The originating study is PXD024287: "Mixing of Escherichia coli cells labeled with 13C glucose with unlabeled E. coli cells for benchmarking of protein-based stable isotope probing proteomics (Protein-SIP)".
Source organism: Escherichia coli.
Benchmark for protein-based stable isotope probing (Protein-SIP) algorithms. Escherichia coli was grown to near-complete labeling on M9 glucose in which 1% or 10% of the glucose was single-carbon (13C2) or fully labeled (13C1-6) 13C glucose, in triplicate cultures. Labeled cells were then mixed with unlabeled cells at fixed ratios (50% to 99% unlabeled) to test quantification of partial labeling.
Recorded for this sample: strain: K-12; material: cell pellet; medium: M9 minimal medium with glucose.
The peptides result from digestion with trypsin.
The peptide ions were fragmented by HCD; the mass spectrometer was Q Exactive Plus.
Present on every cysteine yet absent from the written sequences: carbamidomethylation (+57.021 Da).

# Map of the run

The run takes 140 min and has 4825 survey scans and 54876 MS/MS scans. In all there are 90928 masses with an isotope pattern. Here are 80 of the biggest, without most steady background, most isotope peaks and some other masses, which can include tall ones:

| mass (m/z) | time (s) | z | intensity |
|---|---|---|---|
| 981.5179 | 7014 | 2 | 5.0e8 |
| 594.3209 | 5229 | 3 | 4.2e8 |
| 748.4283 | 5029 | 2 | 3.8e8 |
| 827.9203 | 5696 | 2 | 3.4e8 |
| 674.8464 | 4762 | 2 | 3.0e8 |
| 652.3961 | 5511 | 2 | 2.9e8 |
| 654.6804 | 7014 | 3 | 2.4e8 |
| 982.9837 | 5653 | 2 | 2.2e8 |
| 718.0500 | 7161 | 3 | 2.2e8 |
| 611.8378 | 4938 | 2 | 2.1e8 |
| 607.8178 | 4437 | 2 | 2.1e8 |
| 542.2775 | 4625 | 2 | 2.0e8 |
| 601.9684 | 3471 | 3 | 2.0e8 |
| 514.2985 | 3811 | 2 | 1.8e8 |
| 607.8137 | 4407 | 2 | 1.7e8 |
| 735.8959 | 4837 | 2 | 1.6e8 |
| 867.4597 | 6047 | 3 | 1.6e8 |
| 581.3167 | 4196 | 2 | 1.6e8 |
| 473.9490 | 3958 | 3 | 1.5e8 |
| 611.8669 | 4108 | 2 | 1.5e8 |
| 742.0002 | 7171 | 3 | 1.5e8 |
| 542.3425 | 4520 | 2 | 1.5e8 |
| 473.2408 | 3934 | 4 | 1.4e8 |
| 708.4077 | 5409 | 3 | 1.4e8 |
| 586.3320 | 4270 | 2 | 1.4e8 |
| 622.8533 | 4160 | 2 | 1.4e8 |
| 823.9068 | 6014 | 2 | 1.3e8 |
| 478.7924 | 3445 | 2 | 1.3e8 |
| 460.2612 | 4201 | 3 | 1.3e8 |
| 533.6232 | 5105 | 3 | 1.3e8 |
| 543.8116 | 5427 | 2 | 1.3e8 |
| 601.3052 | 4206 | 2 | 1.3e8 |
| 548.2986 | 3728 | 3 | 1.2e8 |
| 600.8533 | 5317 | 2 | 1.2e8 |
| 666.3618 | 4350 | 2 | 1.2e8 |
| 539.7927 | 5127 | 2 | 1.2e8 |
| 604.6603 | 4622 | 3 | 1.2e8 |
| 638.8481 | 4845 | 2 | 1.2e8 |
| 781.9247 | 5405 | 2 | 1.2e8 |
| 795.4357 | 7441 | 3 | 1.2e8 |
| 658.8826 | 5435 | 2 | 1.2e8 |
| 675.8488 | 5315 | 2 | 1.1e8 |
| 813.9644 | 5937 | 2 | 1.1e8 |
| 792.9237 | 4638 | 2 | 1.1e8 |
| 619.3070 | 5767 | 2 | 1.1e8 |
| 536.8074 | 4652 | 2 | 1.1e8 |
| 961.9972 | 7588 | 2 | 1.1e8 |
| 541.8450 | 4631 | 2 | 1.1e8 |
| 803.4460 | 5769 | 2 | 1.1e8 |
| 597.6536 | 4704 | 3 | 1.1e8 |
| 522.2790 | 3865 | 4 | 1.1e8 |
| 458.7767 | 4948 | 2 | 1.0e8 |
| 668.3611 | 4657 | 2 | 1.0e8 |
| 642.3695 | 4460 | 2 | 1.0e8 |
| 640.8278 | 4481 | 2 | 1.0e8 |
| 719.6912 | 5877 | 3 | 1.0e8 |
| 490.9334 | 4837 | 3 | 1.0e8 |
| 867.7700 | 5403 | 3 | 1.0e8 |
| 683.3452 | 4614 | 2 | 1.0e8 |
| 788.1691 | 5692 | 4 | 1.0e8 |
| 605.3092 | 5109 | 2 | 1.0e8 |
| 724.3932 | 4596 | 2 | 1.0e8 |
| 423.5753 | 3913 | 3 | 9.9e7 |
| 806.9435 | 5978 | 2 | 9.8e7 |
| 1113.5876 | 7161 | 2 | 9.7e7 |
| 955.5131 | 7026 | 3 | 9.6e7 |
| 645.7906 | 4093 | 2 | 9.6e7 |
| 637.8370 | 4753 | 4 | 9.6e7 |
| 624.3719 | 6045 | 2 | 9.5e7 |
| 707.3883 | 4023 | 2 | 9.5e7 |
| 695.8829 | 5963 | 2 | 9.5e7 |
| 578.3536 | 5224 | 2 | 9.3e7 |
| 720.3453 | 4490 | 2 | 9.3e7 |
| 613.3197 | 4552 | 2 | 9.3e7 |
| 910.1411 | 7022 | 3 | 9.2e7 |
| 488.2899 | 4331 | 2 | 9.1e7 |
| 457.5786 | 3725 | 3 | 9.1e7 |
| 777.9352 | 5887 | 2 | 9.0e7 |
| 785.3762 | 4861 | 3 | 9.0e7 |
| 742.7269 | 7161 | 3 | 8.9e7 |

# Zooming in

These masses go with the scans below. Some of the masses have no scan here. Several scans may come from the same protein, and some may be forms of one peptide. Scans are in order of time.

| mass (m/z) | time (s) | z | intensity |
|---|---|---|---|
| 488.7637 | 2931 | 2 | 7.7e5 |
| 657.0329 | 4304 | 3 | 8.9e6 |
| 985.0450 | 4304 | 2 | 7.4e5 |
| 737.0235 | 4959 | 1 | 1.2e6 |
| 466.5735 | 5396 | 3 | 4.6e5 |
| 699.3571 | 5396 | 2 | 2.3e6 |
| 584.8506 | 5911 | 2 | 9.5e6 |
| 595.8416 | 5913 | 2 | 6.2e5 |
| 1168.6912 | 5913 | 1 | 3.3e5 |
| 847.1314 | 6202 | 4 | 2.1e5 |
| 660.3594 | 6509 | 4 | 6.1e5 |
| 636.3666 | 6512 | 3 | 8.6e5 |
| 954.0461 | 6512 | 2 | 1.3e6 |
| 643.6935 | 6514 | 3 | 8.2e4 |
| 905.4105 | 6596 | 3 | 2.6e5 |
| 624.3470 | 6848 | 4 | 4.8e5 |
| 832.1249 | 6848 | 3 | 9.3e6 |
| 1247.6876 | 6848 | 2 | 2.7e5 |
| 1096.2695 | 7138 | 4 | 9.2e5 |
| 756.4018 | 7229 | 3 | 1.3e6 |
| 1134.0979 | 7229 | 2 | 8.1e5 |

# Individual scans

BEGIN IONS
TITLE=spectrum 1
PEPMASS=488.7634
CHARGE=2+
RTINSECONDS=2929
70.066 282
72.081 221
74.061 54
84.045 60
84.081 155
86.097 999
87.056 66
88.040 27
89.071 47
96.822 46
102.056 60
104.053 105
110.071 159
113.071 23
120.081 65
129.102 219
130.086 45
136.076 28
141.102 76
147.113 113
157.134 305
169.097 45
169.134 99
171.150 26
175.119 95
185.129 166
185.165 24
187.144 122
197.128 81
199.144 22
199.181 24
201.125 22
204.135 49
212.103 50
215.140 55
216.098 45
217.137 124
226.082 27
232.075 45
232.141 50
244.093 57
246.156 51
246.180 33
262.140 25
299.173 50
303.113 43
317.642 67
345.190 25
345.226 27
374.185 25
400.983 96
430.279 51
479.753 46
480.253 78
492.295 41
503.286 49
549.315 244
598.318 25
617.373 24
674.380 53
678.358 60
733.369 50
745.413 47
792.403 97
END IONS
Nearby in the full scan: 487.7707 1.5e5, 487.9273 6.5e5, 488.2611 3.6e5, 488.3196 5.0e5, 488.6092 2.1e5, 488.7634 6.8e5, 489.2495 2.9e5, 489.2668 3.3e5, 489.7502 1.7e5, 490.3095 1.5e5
Suggested sequence: LANEGFVAR, near certain, 99%
Explained peaks:
- 72.08: imm(V)
- 84.05: imm(E-H2O)
- 86.10: imm(L/I)
- 87.06: imm(N)
- 102.06: imm(E)
- 120.08: imm(F)
- 157.13: a2
- 175.12: y1
- 185.13: b2
- 216.10: NE-CO internal
- 226.08: NE-H2O internal
- 244.09: NE internal
- 246.16: y2
- 299.17: b3
- 345.23: y3
- 480.25: prec-NH3^2
- 492.30: y4
- 549.32: y5
- 678.36: y6
- 792.40: y7

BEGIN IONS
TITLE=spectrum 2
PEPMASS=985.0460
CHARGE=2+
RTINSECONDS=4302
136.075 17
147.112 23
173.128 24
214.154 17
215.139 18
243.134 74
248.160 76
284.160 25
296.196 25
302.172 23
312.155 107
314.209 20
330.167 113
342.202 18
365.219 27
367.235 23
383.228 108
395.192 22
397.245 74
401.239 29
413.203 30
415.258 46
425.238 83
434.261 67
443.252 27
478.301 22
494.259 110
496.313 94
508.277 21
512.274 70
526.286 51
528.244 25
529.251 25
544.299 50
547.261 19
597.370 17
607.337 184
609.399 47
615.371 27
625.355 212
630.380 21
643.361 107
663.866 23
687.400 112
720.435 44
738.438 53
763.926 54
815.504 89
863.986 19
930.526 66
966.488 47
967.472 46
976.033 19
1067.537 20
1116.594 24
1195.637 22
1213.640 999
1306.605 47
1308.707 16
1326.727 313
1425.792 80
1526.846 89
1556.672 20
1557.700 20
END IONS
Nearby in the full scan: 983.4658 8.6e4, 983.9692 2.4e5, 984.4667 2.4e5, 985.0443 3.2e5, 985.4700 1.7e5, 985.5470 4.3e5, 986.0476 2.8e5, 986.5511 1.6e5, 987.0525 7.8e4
Suggested sequence: LESITVLPADDKGPVSVTK, near certain, 99%
Explained peaks:
- 147.11: y1
- 215.14: a2
- 243.13: b2
- 248.16: y2
- 284.16: PVS internal
- 296.20: ITV-H2O internal
- 302.17: a3
- 312.16: b3-H2O
- 314.21: ITV internal
- 330.17: b3
- 383.23: PVSV internal
- 401.24: SITV internal
- 415.26: a4
- 425.24: b4-H2O
- 434.26: y4
- 443.25: b4
- 526.29: b5-H2O
- 544.30: b5
- 615.37: a6
- 625.36: b6-H2O
- 630.38: y6
- 643.36: b6
- 663.87: y13^2
- 687.40: y7
- 738.44: b7-H2O
- 763.93: y15^2
- 815.50: y8
- 863.99: y17^2
- 930.53: y9
- 976.03: prec-H2O^2
- 1116.59: y11
- 1195.64: y12-H2O
- 1213.64: y12
- 1308.71: y13-H2O
- 1326.73: y13
- 1425.79: y14
- 1526.85: y15

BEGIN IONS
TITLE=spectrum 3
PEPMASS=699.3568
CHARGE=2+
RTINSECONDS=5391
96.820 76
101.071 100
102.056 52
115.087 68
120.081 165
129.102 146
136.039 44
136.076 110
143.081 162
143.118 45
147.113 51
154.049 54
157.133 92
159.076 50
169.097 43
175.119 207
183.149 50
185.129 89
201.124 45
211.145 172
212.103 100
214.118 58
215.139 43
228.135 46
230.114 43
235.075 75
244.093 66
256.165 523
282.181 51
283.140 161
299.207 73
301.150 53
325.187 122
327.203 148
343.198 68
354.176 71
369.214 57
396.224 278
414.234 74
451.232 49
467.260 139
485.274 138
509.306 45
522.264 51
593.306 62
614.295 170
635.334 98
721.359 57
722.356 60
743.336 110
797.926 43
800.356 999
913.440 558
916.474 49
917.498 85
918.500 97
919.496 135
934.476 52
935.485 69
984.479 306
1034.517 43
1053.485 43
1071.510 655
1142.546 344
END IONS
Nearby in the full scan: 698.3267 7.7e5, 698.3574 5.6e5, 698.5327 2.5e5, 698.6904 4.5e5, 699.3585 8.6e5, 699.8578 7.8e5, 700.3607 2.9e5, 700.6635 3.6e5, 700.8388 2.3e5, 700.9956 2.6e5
Suggested sequence: AALASALGEYFER, near certain, 99%
Explained peaks:
- 102.06: imm(E)
- 115.09: a2
- 120.08: imm(F)
- 136.08: imm(Y)
- 143.08: b2
- 157.13: AL-CO internal
- 159.08: AS internal
- 175.12: y1
- 185.13: AL internal
- 212.10: ASA-H2O internal
- 230.11: ASA internal
- 256.17: b3
- 299.21: a4
- 327.20: b4
- 343.20: ALAS internal
- 396.22: b5-H2O
- 414.23: b5
- 451.23: y3
- 467.26: b6-H2O
- 485.27: b6
- 614.30: y4
- 743.34: y5
- 800.36: y6
- 913.44: y7
- 984.48: y8
- 1071.51: y9
- 1142.55: y10

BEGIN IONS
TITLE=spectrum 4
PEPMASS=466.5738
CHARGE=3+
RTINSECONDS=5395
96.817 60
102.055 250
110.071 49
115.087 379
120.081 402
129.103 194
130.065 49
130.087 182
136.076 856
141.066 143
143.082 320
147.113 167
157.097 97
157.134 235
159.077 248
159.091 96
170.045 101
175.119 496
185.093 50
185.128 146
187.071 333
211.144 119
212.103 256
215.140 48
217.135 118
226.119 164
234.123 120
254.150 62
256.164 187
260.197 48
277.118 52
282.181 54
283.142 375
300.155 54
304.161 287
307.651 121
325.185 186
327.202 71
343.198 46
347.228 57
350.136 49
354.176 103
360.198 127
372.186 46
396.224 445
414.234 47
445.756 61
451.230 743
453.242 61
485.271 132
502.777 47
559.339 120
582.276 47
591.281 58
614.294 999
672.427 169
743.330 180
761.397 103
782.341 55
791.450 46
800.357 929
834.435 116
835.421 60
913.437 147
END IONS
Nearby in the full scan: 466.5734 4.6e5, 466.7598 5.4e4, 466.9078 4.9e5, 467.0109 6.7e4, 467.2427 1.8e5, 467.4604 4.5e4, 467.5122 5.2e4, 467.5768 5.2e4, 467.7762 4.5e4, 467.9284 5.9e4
Same neutral mass as scan 3, in a different charge state and at about the same time. The peaks in common include that scan's b5, b6, y1, y3, y4, y5, y6 and y7.
Suggested sequence: AALASALGEYFER, near certain, 99%
Explained peaks:
- 102.06: imm(E)
- 115.09: a2
- 120.08: imm(F)
- 136.08: imm(Y)
- 141.07: AS-H2O internal
- 143.08: b2
- 157.13: AL-CO internal
- 159.08: AS internal
- 175.12: y1
- 185.13: AL internal
- 187.07: GE internal
- 226.12: y3^2
- 256.16: b3
- 277.12: FE internal
- 300.16: LGE internal
- 304.16: y2
- 307.65: y4^2
- 327.20: b4
- 343.20: ALAS internal
- 350.14: GEY internal
- 396.22: b5-H2O
- 414.23: b5
- 451.23: y3
- 485.27: b6
- 614.29: y4
- 743.33: y5
- 782.34: y6-H2O
- 800.36: y6
- 913.44: y7

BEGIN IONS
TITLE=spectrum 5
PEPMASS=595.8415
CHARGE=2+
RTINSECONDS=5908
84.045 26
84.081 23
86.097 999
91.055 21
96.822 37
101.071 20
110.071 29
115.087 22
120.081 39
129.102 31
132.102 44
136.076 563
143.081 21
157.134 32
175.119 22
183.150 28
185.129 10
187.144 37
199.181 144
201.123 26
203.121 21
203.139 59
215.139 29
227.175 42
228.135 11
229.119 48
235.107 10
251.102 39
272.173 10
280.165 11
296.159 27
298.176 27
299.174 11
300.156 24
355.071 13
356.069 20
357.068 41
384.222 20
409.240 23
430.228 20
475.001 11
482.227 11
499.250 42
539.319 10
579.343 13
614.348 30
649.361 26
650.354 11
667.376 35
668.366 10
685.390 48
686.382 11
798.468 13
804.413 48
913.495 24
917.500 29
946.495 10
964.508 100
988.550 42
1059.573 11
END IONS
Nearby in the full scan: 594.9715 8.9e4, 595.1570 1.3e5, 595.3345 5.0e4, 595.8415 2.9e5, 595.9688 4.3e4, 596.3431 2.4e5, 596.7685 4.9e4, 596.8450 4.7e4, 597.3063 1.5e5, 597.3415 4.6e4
Suggested sequence: LIEQQAVIAAL, carrying a sodium ion in place of a proton (+21.982 Da) at an undetermined site, toss-up, 45%
Explained peaks:
- 84.05: imm(Q-NH3)
- 86.10: imm(L/I)
- 101.07: imm(Q)
- 115.09: AA-CO internal
- 132.10: y1
- 143.08: AA internal
- 185.13: y2-H2O
- 199.18: a2
- 203.14: y2
- 227.18: b2
- 299.17: QAV internal
- 804.41: b7
- 917.50: b8
- 946.50: y9-H2O
- 964.51: y9
- 988.55: b9
- 1059.57: b10

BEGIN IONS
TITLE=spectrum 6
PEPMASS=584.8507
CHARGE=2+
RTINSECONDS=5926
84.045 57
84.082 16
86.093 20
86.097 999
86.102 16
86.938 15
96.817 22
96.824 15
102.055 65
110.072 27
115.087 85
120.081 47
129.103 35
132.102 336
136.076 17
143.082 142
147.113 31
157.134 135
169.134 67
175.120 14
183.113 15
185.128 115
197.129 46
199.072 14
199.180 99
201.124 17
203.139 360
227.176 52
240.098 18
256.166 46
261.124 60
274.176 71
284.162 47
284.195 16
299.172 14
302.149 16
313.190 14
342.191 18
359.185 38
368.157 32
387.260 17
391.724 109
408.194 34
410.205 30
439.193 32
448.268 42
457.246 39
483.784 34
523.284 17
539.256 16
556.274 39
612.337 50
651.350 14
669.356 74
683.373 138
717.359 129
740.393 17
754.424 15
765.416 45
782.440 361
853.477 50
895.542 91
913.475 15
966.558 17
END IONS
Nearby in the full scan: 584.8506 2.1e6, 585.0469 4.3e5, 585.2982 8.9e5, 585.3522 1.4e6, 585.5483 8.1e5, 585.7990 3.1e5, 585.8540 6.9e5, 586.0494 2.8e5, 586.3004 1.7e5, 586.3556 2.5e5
Suggested sequence: LIEQQAVIAAL, near certain, 99%
Explained peaks:
- 84.05: imm(E-H2O)
- 86.10: imm(L/I)
- 102.06: imm(E)
- 115.09: AA-CO internal
- 132.10: y1
- 143.08: AA internal
- 185.13: y2-H2O
- 199.18: a2
- 203.14: y2
- 227.18: b2
- 256.17: y3-H2O
- 274.18: y3
- 284.20: AVI internal
- 299.17: QAV internal
- 387.26: y4
- 612.34: b5
- 683.37: b6
- 765.42: b7-NH3
- 782.44: b7
- 966.56: b9

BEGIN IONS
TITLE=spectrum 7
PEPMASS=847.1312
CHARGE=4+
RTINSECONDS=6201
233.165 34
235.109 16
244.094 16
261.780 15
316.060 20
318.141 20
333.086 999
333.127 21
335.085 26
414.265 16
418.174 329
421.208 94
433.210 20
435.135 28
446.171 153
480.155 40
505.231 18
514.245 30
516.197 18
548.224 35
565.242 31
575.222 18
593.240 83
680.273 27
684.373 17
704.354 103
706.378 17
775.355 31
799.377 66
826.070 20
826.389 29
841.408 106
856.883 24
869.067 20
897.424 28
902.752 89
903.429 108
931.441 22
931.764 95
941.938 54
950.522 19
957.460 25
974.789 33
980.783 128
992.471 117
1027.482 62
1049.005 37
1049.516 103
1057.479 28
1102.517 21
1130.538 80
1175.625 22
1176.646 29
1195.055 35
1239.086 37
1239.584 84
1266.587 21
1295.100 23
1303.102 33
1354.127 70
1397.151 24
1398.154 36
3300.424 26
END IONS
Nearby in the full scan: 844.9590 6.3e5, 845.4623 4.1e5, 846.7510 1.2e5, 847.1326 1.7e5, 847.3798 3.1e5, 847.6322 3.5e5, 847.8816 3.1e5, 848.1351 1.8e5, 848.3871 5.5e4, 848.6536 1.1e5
Suggested sequence: CGDIFSTESEYLTGLDREIGDADHGLNMNR, near certain, 99%
Explained peaks:
- 235.11: FS internal
- 244.09: GDA internal
- 333.09: b3
- 418.17: a4
- 421.21: y7^2
- 433.21: GDIF internal
- 446.17: b4
- 505.23: y9-H2O^2
- 514.25: y9^2
- 565.24: a5
- 575.22: b5-H2O
- 593.24: b5
- 680.27: b6
- 704.35: y6
- 799.38: y14^2
- 826.07: y22^3
- 841.41: y7
- 856.88: y15^2
- 869.07: y23^3
- 902.75: y24^3
- 931.76: y25^3
- 941.94: y17^2
- 980.78: y26^3
- 992.47: y18^2
- 1027.48: y9
- 1049.01: y19^2
- 1130.54: y20^2
- 1195.06: y21^2
- 1303.10: y23^2
- 1397.15: y25^2

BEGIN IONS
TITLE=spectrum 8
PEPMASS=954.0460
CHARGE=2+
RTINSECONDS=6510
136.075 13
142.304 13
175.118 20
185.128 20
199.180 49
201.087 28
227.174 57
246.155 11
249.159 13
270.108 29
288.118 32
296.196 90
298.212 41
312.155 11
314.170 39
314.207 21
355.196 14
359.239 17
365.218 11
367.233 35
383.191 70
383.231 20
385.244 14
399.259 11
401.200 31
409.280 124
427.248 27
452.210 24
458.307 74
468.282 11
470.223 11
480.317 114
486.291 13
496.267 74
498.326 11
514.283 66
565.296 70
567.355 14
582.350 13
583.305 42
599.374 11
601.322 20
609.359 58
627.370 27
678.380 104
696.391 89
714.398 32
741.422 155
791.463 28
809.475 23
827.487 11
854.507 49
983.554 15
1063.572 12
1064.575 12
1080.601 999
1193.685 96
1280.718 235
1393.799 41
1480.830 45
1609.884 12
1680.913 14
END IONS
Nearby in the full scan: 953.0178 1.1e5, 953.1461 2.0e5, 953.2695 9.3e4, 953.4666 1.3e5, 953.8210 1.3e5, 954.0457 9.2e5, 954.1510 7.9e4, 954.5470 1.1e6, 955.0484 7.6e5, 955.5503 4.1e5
Suggested sequence: IIAESISLPEIPADVLAR, near certain, 99%
Explained peaks:
- 175.12: y1
- 185.13: IA internal
- 199.18: a2
- 201.09: AE internal
- 227.17: b2
- 246.16: y2
- 270.11: AES-H2O internal
- 288.12: AES internal
- 296.20: ISL-H2O internal
- 298.21: b3
- 314.17: IAE internal
- 314.21: ISL internal
- 359.24: y3
- 383.19: PADV internal
- 401.20: IAES internal
- 458.31: y4
- 486.29: a5
- 514.28: b5
- 599.37: a6
- 609.36: b6-H2O
- 627.37: b6
- 696.39: b7-H2O
- 714.40: b7
- 741.42: y7
- 809.48: b8-H2O
- 827.49: b8
- 854.51: y8
- 983.55: y9
- 1063.57: y10-NH3
- 1064.58: y10-NH3 iso1
- 1080.60: y10
- 1193.69: y11
- 1280.72: y12
- 1393.80: y13
- 1480.83: y14
- 1609.88: y15
- 1680.91: y16

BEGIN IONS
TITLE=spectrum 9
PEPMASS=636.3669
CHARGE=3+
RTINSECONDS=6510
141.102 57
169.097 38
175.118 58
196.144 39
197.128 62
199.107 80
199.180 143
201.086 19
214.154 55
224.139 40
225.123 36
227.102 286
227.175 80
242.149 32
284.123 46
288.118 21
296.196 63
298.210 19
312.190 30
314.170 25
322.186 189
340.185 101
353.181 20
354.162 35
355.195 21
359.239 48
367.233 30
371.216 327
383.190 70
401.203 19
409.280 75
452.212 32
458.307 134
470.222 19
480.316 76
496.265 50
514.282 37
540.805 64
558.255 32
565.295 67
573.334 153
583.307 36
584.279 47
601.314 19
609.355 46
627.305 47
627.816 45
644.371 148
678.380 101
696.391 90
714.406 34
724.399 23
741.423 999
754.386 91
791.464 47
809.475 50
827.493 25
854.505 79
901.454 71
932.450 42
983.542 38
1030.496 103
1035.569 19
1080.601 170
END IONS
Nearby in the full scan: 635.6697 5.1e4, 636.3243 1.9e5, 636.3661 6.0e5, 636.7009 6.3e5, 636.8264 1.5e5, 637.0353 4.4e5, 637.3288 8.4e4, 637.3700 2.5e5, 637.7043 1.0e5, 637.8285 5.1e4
Same neutral mass as scan 8, in a different charge state and at about the same time. Shared peaks include that scan's b8, y1, y3, y4, y7, y8, y9 and y10.
Suggested sequence: IIAESISLPEIPADVLAR, near certain, 99%
Explained peaks:
- 141.10: PA-CO internal
- 169.10: PA internal
- 175.12: y1
- 199.11: PE-CO internal
- 199.18: a2
- 201.09: AE internal
- 227.10: PE internal
- 227.18: b2
- 284.12: PAD internal
- 288.12: AES internal
- 298.21: b3
- 314.17: IAE internal
- 340.19: LPE internal
- 359.24: y3
- 371.22: y7^2
- 383.19: PADV internal
- 401.20: IAES internal
- 458.31: y4
- 514.28: b5
- 540.81: y10^2
- 573.33: y5
- 609.36: b6-H2O
- 644.37: y6
- 696.39: b7-H2O
- 714.41: b7
- 724.40: y7-NH3
- 741.42: y7
- 809.48: b8-H2O
- 827.49: b8
- 854.51: y8
- 983.54: y9
- 1035.57: b10-H2O
- 1080.60: y10
Likely interfering peptide: QLEFGLFDFR, 2+, precursor 636.33. Ions: b2 242.15, y2 322.19, y4 584.28, y6 754.39, y7 901.45, y8 1030.50

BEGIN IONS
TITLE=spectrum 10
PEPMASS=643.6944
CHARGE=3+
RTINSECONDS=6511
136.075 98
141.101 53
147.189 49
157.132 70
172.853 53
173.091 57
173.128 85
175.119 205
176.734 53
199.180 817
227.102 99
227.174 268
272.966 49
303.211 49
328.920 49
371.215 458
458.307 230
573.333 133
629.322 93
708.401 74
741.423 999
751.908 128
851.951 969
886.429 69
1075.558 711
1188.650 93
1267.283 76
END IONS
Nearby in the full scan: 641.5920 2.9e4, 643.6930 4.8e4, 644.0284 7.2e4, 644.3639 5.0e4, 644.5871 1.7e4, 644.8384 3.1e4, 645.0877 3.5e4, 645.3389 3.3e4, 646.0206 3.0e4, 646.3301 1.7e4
Suggested sequence: IIAESISLPEIPADVLAR and a sodium ion in place of a proton (+21.982 Da), position not fixed by the fragments, toss-up, 40%
Explained peaks:
- 175.12: y1
- 199.18: a2
- 227.17: b2
- 371.22: y7^2
- 458.31: y4
- 573.33: y5
- 708.40: y13^2
- 741.42: y7
- 751.91: y14^2
- 851.95: y16^2
- 1075.56: b10
- 1188.65: b11

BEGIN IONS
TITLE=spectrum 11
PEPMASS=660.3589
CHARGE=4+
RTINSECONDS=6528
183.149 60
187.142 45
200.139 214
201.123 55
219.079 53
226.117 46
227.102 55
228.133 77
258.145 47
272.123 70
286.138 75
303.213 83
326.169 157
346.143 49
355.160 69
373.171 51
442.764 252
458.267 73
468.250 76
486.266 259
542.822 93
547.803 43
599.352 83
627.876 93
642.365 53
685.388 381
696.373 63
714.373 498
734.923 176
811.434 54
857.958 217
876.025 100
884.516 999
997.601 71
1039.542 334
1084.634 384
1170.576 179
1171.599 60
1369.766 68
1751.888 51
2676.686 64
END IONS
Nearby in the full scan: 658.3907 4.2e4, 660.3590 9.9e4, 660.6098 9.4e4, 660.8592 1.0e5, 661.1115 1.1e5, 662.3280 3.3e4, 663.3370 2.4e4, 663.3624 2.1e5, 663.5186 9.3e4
Suggested sequence: SKGNVIDPLDMVDGISLPELLEKR, near certain, 99%
Explained peaks:
- 201.12: IS internal
- 227.10: PE internal
- 258.15: EK internal
- 272.12: VDG internal
- 286.14: DGI internal
- 303.21: y2
- 326.17: IDP internal
- 346.14: DMV internal
- 373.17: DGIS internal
- 442.76: y7^2
- 468.25: b5-H2O
- 486.27: b5
- 542.82: y9^2
- 599.35: b6
- 627.88: y11^2
- 685.39: y12^2
- 696.37: b7-H2O
- 714.37: b7
- 734.92: y13^2
- 811.43: b8
- 857.96: y15^2
- 884.52: y7
- 997.60: y8
- 1039.54: b10
- 1084.63: y9
- 1170.58: b11
- 1369.77: y12

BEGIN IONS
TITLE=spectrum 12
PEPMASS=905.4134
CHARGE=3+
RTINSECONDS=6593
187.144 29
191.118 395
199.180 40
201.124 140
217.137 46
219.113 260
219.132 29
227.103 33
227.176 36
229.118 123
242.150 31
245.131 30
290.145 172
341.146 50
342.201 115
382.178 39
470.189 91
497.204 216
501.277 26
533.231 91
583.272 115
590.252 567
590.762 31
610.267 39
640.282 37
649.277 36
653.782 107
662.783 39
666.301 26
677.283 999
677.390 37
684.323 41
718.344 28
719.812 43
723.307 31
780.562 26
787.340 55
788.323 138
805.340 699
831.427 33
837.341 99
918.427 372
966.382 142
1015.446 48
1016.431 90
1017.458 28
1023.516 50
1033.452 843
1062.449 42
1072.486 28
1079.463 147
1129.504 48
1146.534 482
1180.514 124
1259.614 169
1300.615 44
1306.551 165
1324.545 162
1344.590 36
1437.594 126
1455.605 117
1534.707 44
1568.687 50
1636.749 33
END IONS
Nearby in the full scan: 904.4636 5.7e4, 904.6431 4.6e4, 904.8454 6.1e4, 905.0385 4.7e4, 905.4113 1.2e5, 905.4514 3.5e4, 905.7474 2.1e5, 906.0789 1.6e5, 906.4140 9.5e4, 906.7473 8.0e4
Suggested sequence: AFYDPENELTGSMLIDLQSGNEDR, near certain, 99%
Explained peaks:
- 191.12: a2
- 199.18: LI-CO internal
- 201.12: ID-CO internal
- 217.14: ML-CO internal
- 219.11: b2
- 227.10: PE internal
- 227.18: LI internal
- 229.12: ID internal
- 242.15: LQ internal
- 245.13: ML internal
- 290.15: y2
- 341.15: PEN internal
- 342.20: LID internal
- 382.18: b3
- 470.19: PENE internal
- 497.20: b4
- 533.23: y4
- 583.27: PENEL internal
- 590.25: y5
- 677.28: y6
- 684.32: PENELT internal
- 787.34: y7-H2O
- 788.32: y7-NH3
- 805.34: y7
- 837.34: b7
- 918.43: y8
- 966.38: b8
- 1015.45: y9-H2O
- 1016.43: y9-NH3
- 1033.45: y9
- 1062.45: b9-NH3
- 1079.46: b9
- 1129.50: y10-NH3
- 1146.53: y10
- 1180.51: b10
- 1259.61: y11
- 1306.55: b12-H2O
- 1437.59: b13-H2O
- 1455.61: b13
- 1534.71: y14
- 1568.69: b14

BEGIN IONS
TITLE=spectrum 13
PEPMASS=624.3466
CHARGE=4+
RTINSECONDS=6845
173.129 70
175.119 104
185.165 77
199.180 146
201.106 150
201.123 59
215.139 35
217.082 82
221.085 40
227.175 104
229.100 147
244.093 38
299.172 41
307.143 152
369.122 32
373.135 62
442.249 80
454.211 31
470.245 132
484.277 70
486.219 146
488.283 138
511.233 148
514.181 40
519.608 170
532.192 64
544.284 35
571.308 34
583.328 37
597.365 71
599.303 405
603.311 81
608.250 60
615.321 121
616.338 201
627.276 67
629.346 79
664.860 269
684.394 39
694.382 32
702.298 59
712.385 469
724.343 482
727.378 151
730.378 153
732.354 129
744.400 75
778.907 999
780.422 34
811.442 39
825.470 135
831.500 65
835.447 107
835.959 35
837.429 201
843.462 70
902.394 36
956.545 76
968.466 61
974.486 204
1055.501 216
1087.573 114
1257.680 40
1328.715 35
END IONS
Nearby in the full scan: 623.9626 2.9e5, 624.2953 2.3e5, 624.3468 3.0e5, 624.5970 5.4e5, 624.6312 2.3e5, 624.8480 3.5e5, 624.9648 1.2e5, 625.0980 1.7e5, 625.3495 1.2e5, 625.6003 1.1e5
Suggested sequence: IIDGAELLIPMAGLINKEDELAR, near certain, 99%
Explained peaks:
- 175.12: y1
- 199.18: a2
- 201.11: PM-CO internal
- 227.18: b2
- 229.10: PM internal
- 244.09: DGA internal
- 373.14: DGAE internal
- 470.25: PMAGL internal
- 488.28: y4
- 519.61: y14^3
- 544.28: y9^2
- 571.31: a6
- 583.33: PMAGLI internal
- 599.30: b6
- 603.31: y5
- 629.35: y11^2
- 664.86: y12^2
- 684.39: a7
- 694.38: b7-H2O
- 712.39: b7
- 730.38: y13^2
- 732.35: y6
- 778.91: y14^2
- 825.47: b8
- 835.45: y15^2
- 974.49: y8
- 1087.57: y9
- 1257.68: y11
- 1328.72: y12

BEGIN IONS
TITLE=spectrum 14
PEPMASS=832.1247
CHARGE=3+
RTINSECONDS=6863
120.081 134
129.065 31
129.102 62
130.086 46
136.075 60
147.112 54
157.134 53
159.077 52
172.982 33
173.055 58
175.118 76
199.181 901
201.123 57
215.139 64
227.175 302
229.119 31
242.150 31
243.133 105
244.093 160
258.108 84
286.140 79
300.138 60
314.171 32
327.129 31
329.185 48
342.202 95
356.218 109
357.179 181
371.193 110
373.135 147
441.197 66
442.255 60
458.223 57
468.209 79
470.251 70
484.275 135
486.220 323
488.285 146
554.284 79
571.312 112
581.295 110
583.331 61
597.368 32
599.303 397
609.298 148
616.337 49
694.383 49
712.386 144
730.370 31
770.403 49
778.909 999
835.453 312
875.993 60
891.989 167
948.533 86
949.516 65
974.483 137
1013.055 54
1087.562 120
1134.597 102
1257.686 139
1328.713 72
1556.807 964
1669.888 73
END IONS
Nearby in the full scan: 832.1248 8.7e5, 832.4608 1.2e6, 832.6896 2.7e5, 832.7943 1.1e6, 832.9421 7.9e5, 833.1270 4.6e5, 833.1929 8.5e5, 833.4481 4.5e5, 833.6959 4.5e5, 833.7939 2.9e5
Same neutral mass as scan 13, at another charge and at about the same time. The peaks in common include that scan's y1, y4, y8, y9, y11, y12, y14^2 and y15^2.
Suggested sequence: IIDGAELLIPMAGLINKEDELAR, near certain, 99%
Explained peaks:
- 129.07: GA internal
- 173.06: DG internal
- 175.12: y1
- 199.18: a2
- 201.12: ID-CO internal
- 215.14: EL-CO internal
- 227.18: b2
- 229.12: ID internal
- 242.15: AGL internal
- 243.13: EL internal
- 244.09: DGA internal
- 258.11: GAE internal
- 286.14: IDG internal
- 300.14: PMA internal
- 314.17: AEL internal
- 342.20: b3
- 356.22: ELL internal
- 357.18: IDGA internal
- 371.19: GAEL internal
- 373.14: DGAE internal
- 488.29: y4
- 581.30: b6-H2O
- 599.30: b6
- 694.38: b7-H2O
- 712.39: b7
- 770.40: y14-NH3^2
- 778.91: y14^2
- 835.45: y15^2
- 891.99: y16^2
- 948.53: y17^2
- 974.48: y8
- 1013.06: y18^2
- 1087.56: y9
- 1134.60: y21^2
- 1257.69: y11
- 1328.71: y12
- 1556.81: y14
- 1669.89: y15

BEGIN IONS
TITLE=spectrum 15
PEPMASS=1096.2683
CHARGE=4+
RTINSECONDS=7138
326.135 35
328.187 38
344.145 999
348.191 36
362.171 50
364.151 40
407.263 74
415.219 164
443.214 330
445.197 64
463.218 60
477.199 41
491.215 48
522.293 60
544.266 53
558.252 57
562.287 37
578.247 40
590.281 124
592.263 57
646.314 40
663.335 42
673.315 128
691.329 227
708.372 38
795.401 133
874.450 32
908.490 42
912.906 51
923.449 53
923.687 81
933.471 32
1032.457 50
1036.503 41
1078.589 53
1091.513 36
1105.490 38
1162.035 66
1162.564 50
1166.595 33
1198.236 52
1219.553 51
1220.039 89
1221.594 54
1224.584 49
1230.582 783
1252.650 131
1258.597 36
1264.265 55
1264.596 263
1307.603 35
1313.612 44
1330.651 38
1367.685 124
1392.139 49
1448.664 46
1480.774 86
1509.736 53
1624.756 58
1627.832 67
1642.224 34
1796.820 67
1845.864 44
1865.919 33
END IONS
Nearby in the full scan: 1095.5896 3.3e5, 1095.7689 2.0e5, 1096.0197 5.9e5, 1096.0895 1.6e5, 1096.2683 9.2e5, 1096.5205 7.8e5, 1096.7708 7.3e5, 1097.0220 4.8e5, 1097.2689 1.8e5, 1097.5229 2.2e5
Suggested sequence: DLDVFTPPTFDDEEVAEHTNLETHFIDSSGLISWDLFK picked at isotope +2, likely, 65%; DLDVFTPPTFDDEEVAEHTN(deam)LETHFIDSSGLISWDLFK picked at isotope +1, long shot, 25%
A deamidated peptide is hard to tell from a heavier isotope of the unmodified one.
Explained peaks, assuming the first:
- 326.14: b3-H2O
- 328.19: LDV internal
- 344.15: b3
- 348.19: VFT internal
- 362.17: DVF internal
- 364.15: TFD internal
- 407.26: y3
- 415.22: a4
- 443.21: b4
- 463.22: DVFT internal
- 522.29: y4
- 558.25: PPTFD internal
- 562.29: a5
- 590.28: b5
- 663.34: a6
- 673.32: b6-H2O
- 691.33: b6
- 708.37: y5
- 795.40: y6
- 874.45: y15-NH3^2
- 908.49: y7
- 933.47: y16^2
- 1078.59: y9
- 1091.51: prec-NH3^4
- 1198.24: y31^3
- 1221.59: y21-H2O^2
- 1230.58: y32^3
- 1252.65: y11
- 1264.27: y33^3
- 1264.60: y33^3 iso1
- 1330.65: y23^2
- 1367.69: y12
- 1480.77: y13
- 1627.83: y14
- 1796.82: y31^2
- 1865.92: y16

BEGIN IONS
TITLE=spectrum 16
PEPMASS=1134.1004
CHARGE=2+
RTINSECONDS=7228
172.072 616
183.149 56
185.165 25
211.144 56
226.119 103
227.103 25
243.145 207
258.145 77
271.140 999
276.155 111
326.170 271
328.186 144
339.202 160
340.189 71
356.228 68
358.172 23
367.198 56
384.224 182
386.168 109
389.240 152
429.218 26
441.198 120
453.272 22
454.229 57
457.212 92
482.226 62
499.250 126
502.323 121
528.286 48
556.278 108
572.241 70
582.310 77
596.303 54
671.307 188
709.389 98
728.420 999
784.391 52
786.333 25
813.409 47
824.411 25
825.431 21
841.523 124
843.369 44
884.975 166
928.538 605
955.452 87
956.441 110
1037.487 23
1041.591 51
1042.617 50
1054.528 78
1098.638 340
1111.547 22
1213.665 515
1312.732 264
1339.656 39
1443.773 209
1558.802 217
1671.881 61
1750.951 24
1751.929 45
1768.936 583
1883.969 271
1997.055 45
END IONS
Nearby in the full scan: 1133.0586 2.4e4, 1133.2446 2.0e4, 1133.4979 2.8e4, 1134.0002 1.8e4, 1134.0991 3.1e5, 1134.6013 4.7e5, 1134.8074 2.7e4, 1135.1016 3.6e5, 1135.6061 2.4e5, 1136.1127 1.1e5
Suggested sequence: GNVIDPLDMVDGISLPELLEK, near certain, 99%
Explained peaks:
- 172.07: b2
- 183.15: PL-CO internal
- 211.14: PL internal
- 227.10: PE internal
- 243.15: a3
- 258.15: y2-H2O
- 271.14: b3
- 276.16: y2
- 326.17: IDP internal
- 328.19: VID internal
- 340.19: LPE internal
- 356.23: a4
- 367.20: b4-NH3
- 384.22: b4
- 389.24: y3
- 441.20: DPLD internal
- 453.27: LPEL internal
- 457.21: PLDM internal
- 482.23: b5-NH3
- 499.25: b5
- 502.32: y4
- 556.28: PLDMV internal
- 582.31: PELLE internal
- 596.30: b6
- 671.31: PLDMVD internal
- 709.39: b7
- 728.42: y6
- 824.41: b8
- 884.98: y16^2
- 928.54: y8
- 955.45: b9
- 1037.49: b10-NH3
- 1054.53: b10
- 1098.64: y10
- 1213.67: y11
- 1312.73: y12
- 1339.66: b13
- 1443.77: y13
- 1558.80: y14
- 1671.88: y15
- 1768.94: y16
- 1883.97: y17
- 1997.06: y18

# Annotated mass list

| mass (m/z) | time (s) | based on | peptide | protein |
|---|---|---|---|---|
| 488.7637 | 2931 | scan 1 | LANEGFVAR | valS |
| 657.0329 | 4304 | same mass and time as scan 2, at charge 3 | LESITVLPADDKGPVSVTK | valS |
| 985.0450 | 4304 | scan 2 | LESITVLPADDKGPVSVTK | valS |
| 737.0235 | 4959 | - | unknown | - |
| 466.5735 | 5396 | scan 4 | AALASALGEYFER | ycaO |
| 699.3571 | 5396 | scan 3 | AALASALGEYFER | ycaO |
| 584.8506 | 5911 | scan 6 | LIEQQAVIAAL | valS |
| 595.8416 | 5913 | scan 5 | LIEQQAVIAAL, carrying a sodium ion in place of a proton (+21.982 Da) at an undetermined site (only a guess) | valS, if the peptide is right |
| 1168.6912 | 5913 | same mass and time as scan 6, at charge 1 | LIEQQAVIAAL | valS |
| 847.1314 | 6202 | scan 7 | CGDIFSTESEYLTGLDREIGDADHGLNMNR | dhaL |
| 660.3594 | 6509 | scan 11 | SKGNVIDPLDMVDGISLPELLEKR | valS |
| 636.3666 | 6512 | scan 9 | IIAESISLPEIPADVLAR | ycaO |
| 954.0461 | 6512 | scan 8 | IIAESISLPEIPADVLAR | ycaO |
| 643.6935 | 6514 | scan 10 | IIAESISLPEIPADVLAR with a sodium ion in place of a proton (+21.982 Da); the site is not settled (only a guess) | ycaO, if the peptide is right |
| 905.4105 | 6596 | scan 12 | AFYDPENELTGSMLIDLQSGNEDR | ycaO |
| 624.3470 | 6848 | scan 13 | IIDGAELLIPMAGLINKEDELAR | valS |
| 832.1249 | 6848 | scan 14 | IIDGAELLIPMAGLINKEDELAR | valS |
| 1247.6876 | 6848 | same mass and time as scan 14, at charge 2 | IIDGAELLIPMAGLINKEDELAR | valS |
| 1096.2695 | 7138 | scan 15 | DLDVFTPPTFDDEEVAEHTNLETHFIDSSGLISWDLFK picked at isotope +2 (uncertain) | ycaO |
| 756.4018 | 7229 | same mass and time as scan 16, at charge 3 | GNVIDPLDMVDGISLPELLEK | valS |
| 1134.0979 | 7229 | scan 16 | GNVIDPLDMVDGISLPELLEK | valS |

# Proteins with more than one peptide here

- Scans 1, 2, 6, 11, 13, 14 and 16: 6 peptides of Valine--tRNA ligase (valS, Q8XCB3). These scans cover residues 558-581, 850-891, 910-918 and 941-951 of its 951 residues. Scan 5 may belong here too.
- Scans 3, 4, 8, 9, 12 and 15: 4 peptides of Ribosomal protein S12 methylthiotransferase accessory factor YcaO (ycaO, P75838). These scans cover residues 67-79, 128-151, 209-226 and 299-336 of its 586 residues. Scan 10 may belong here too.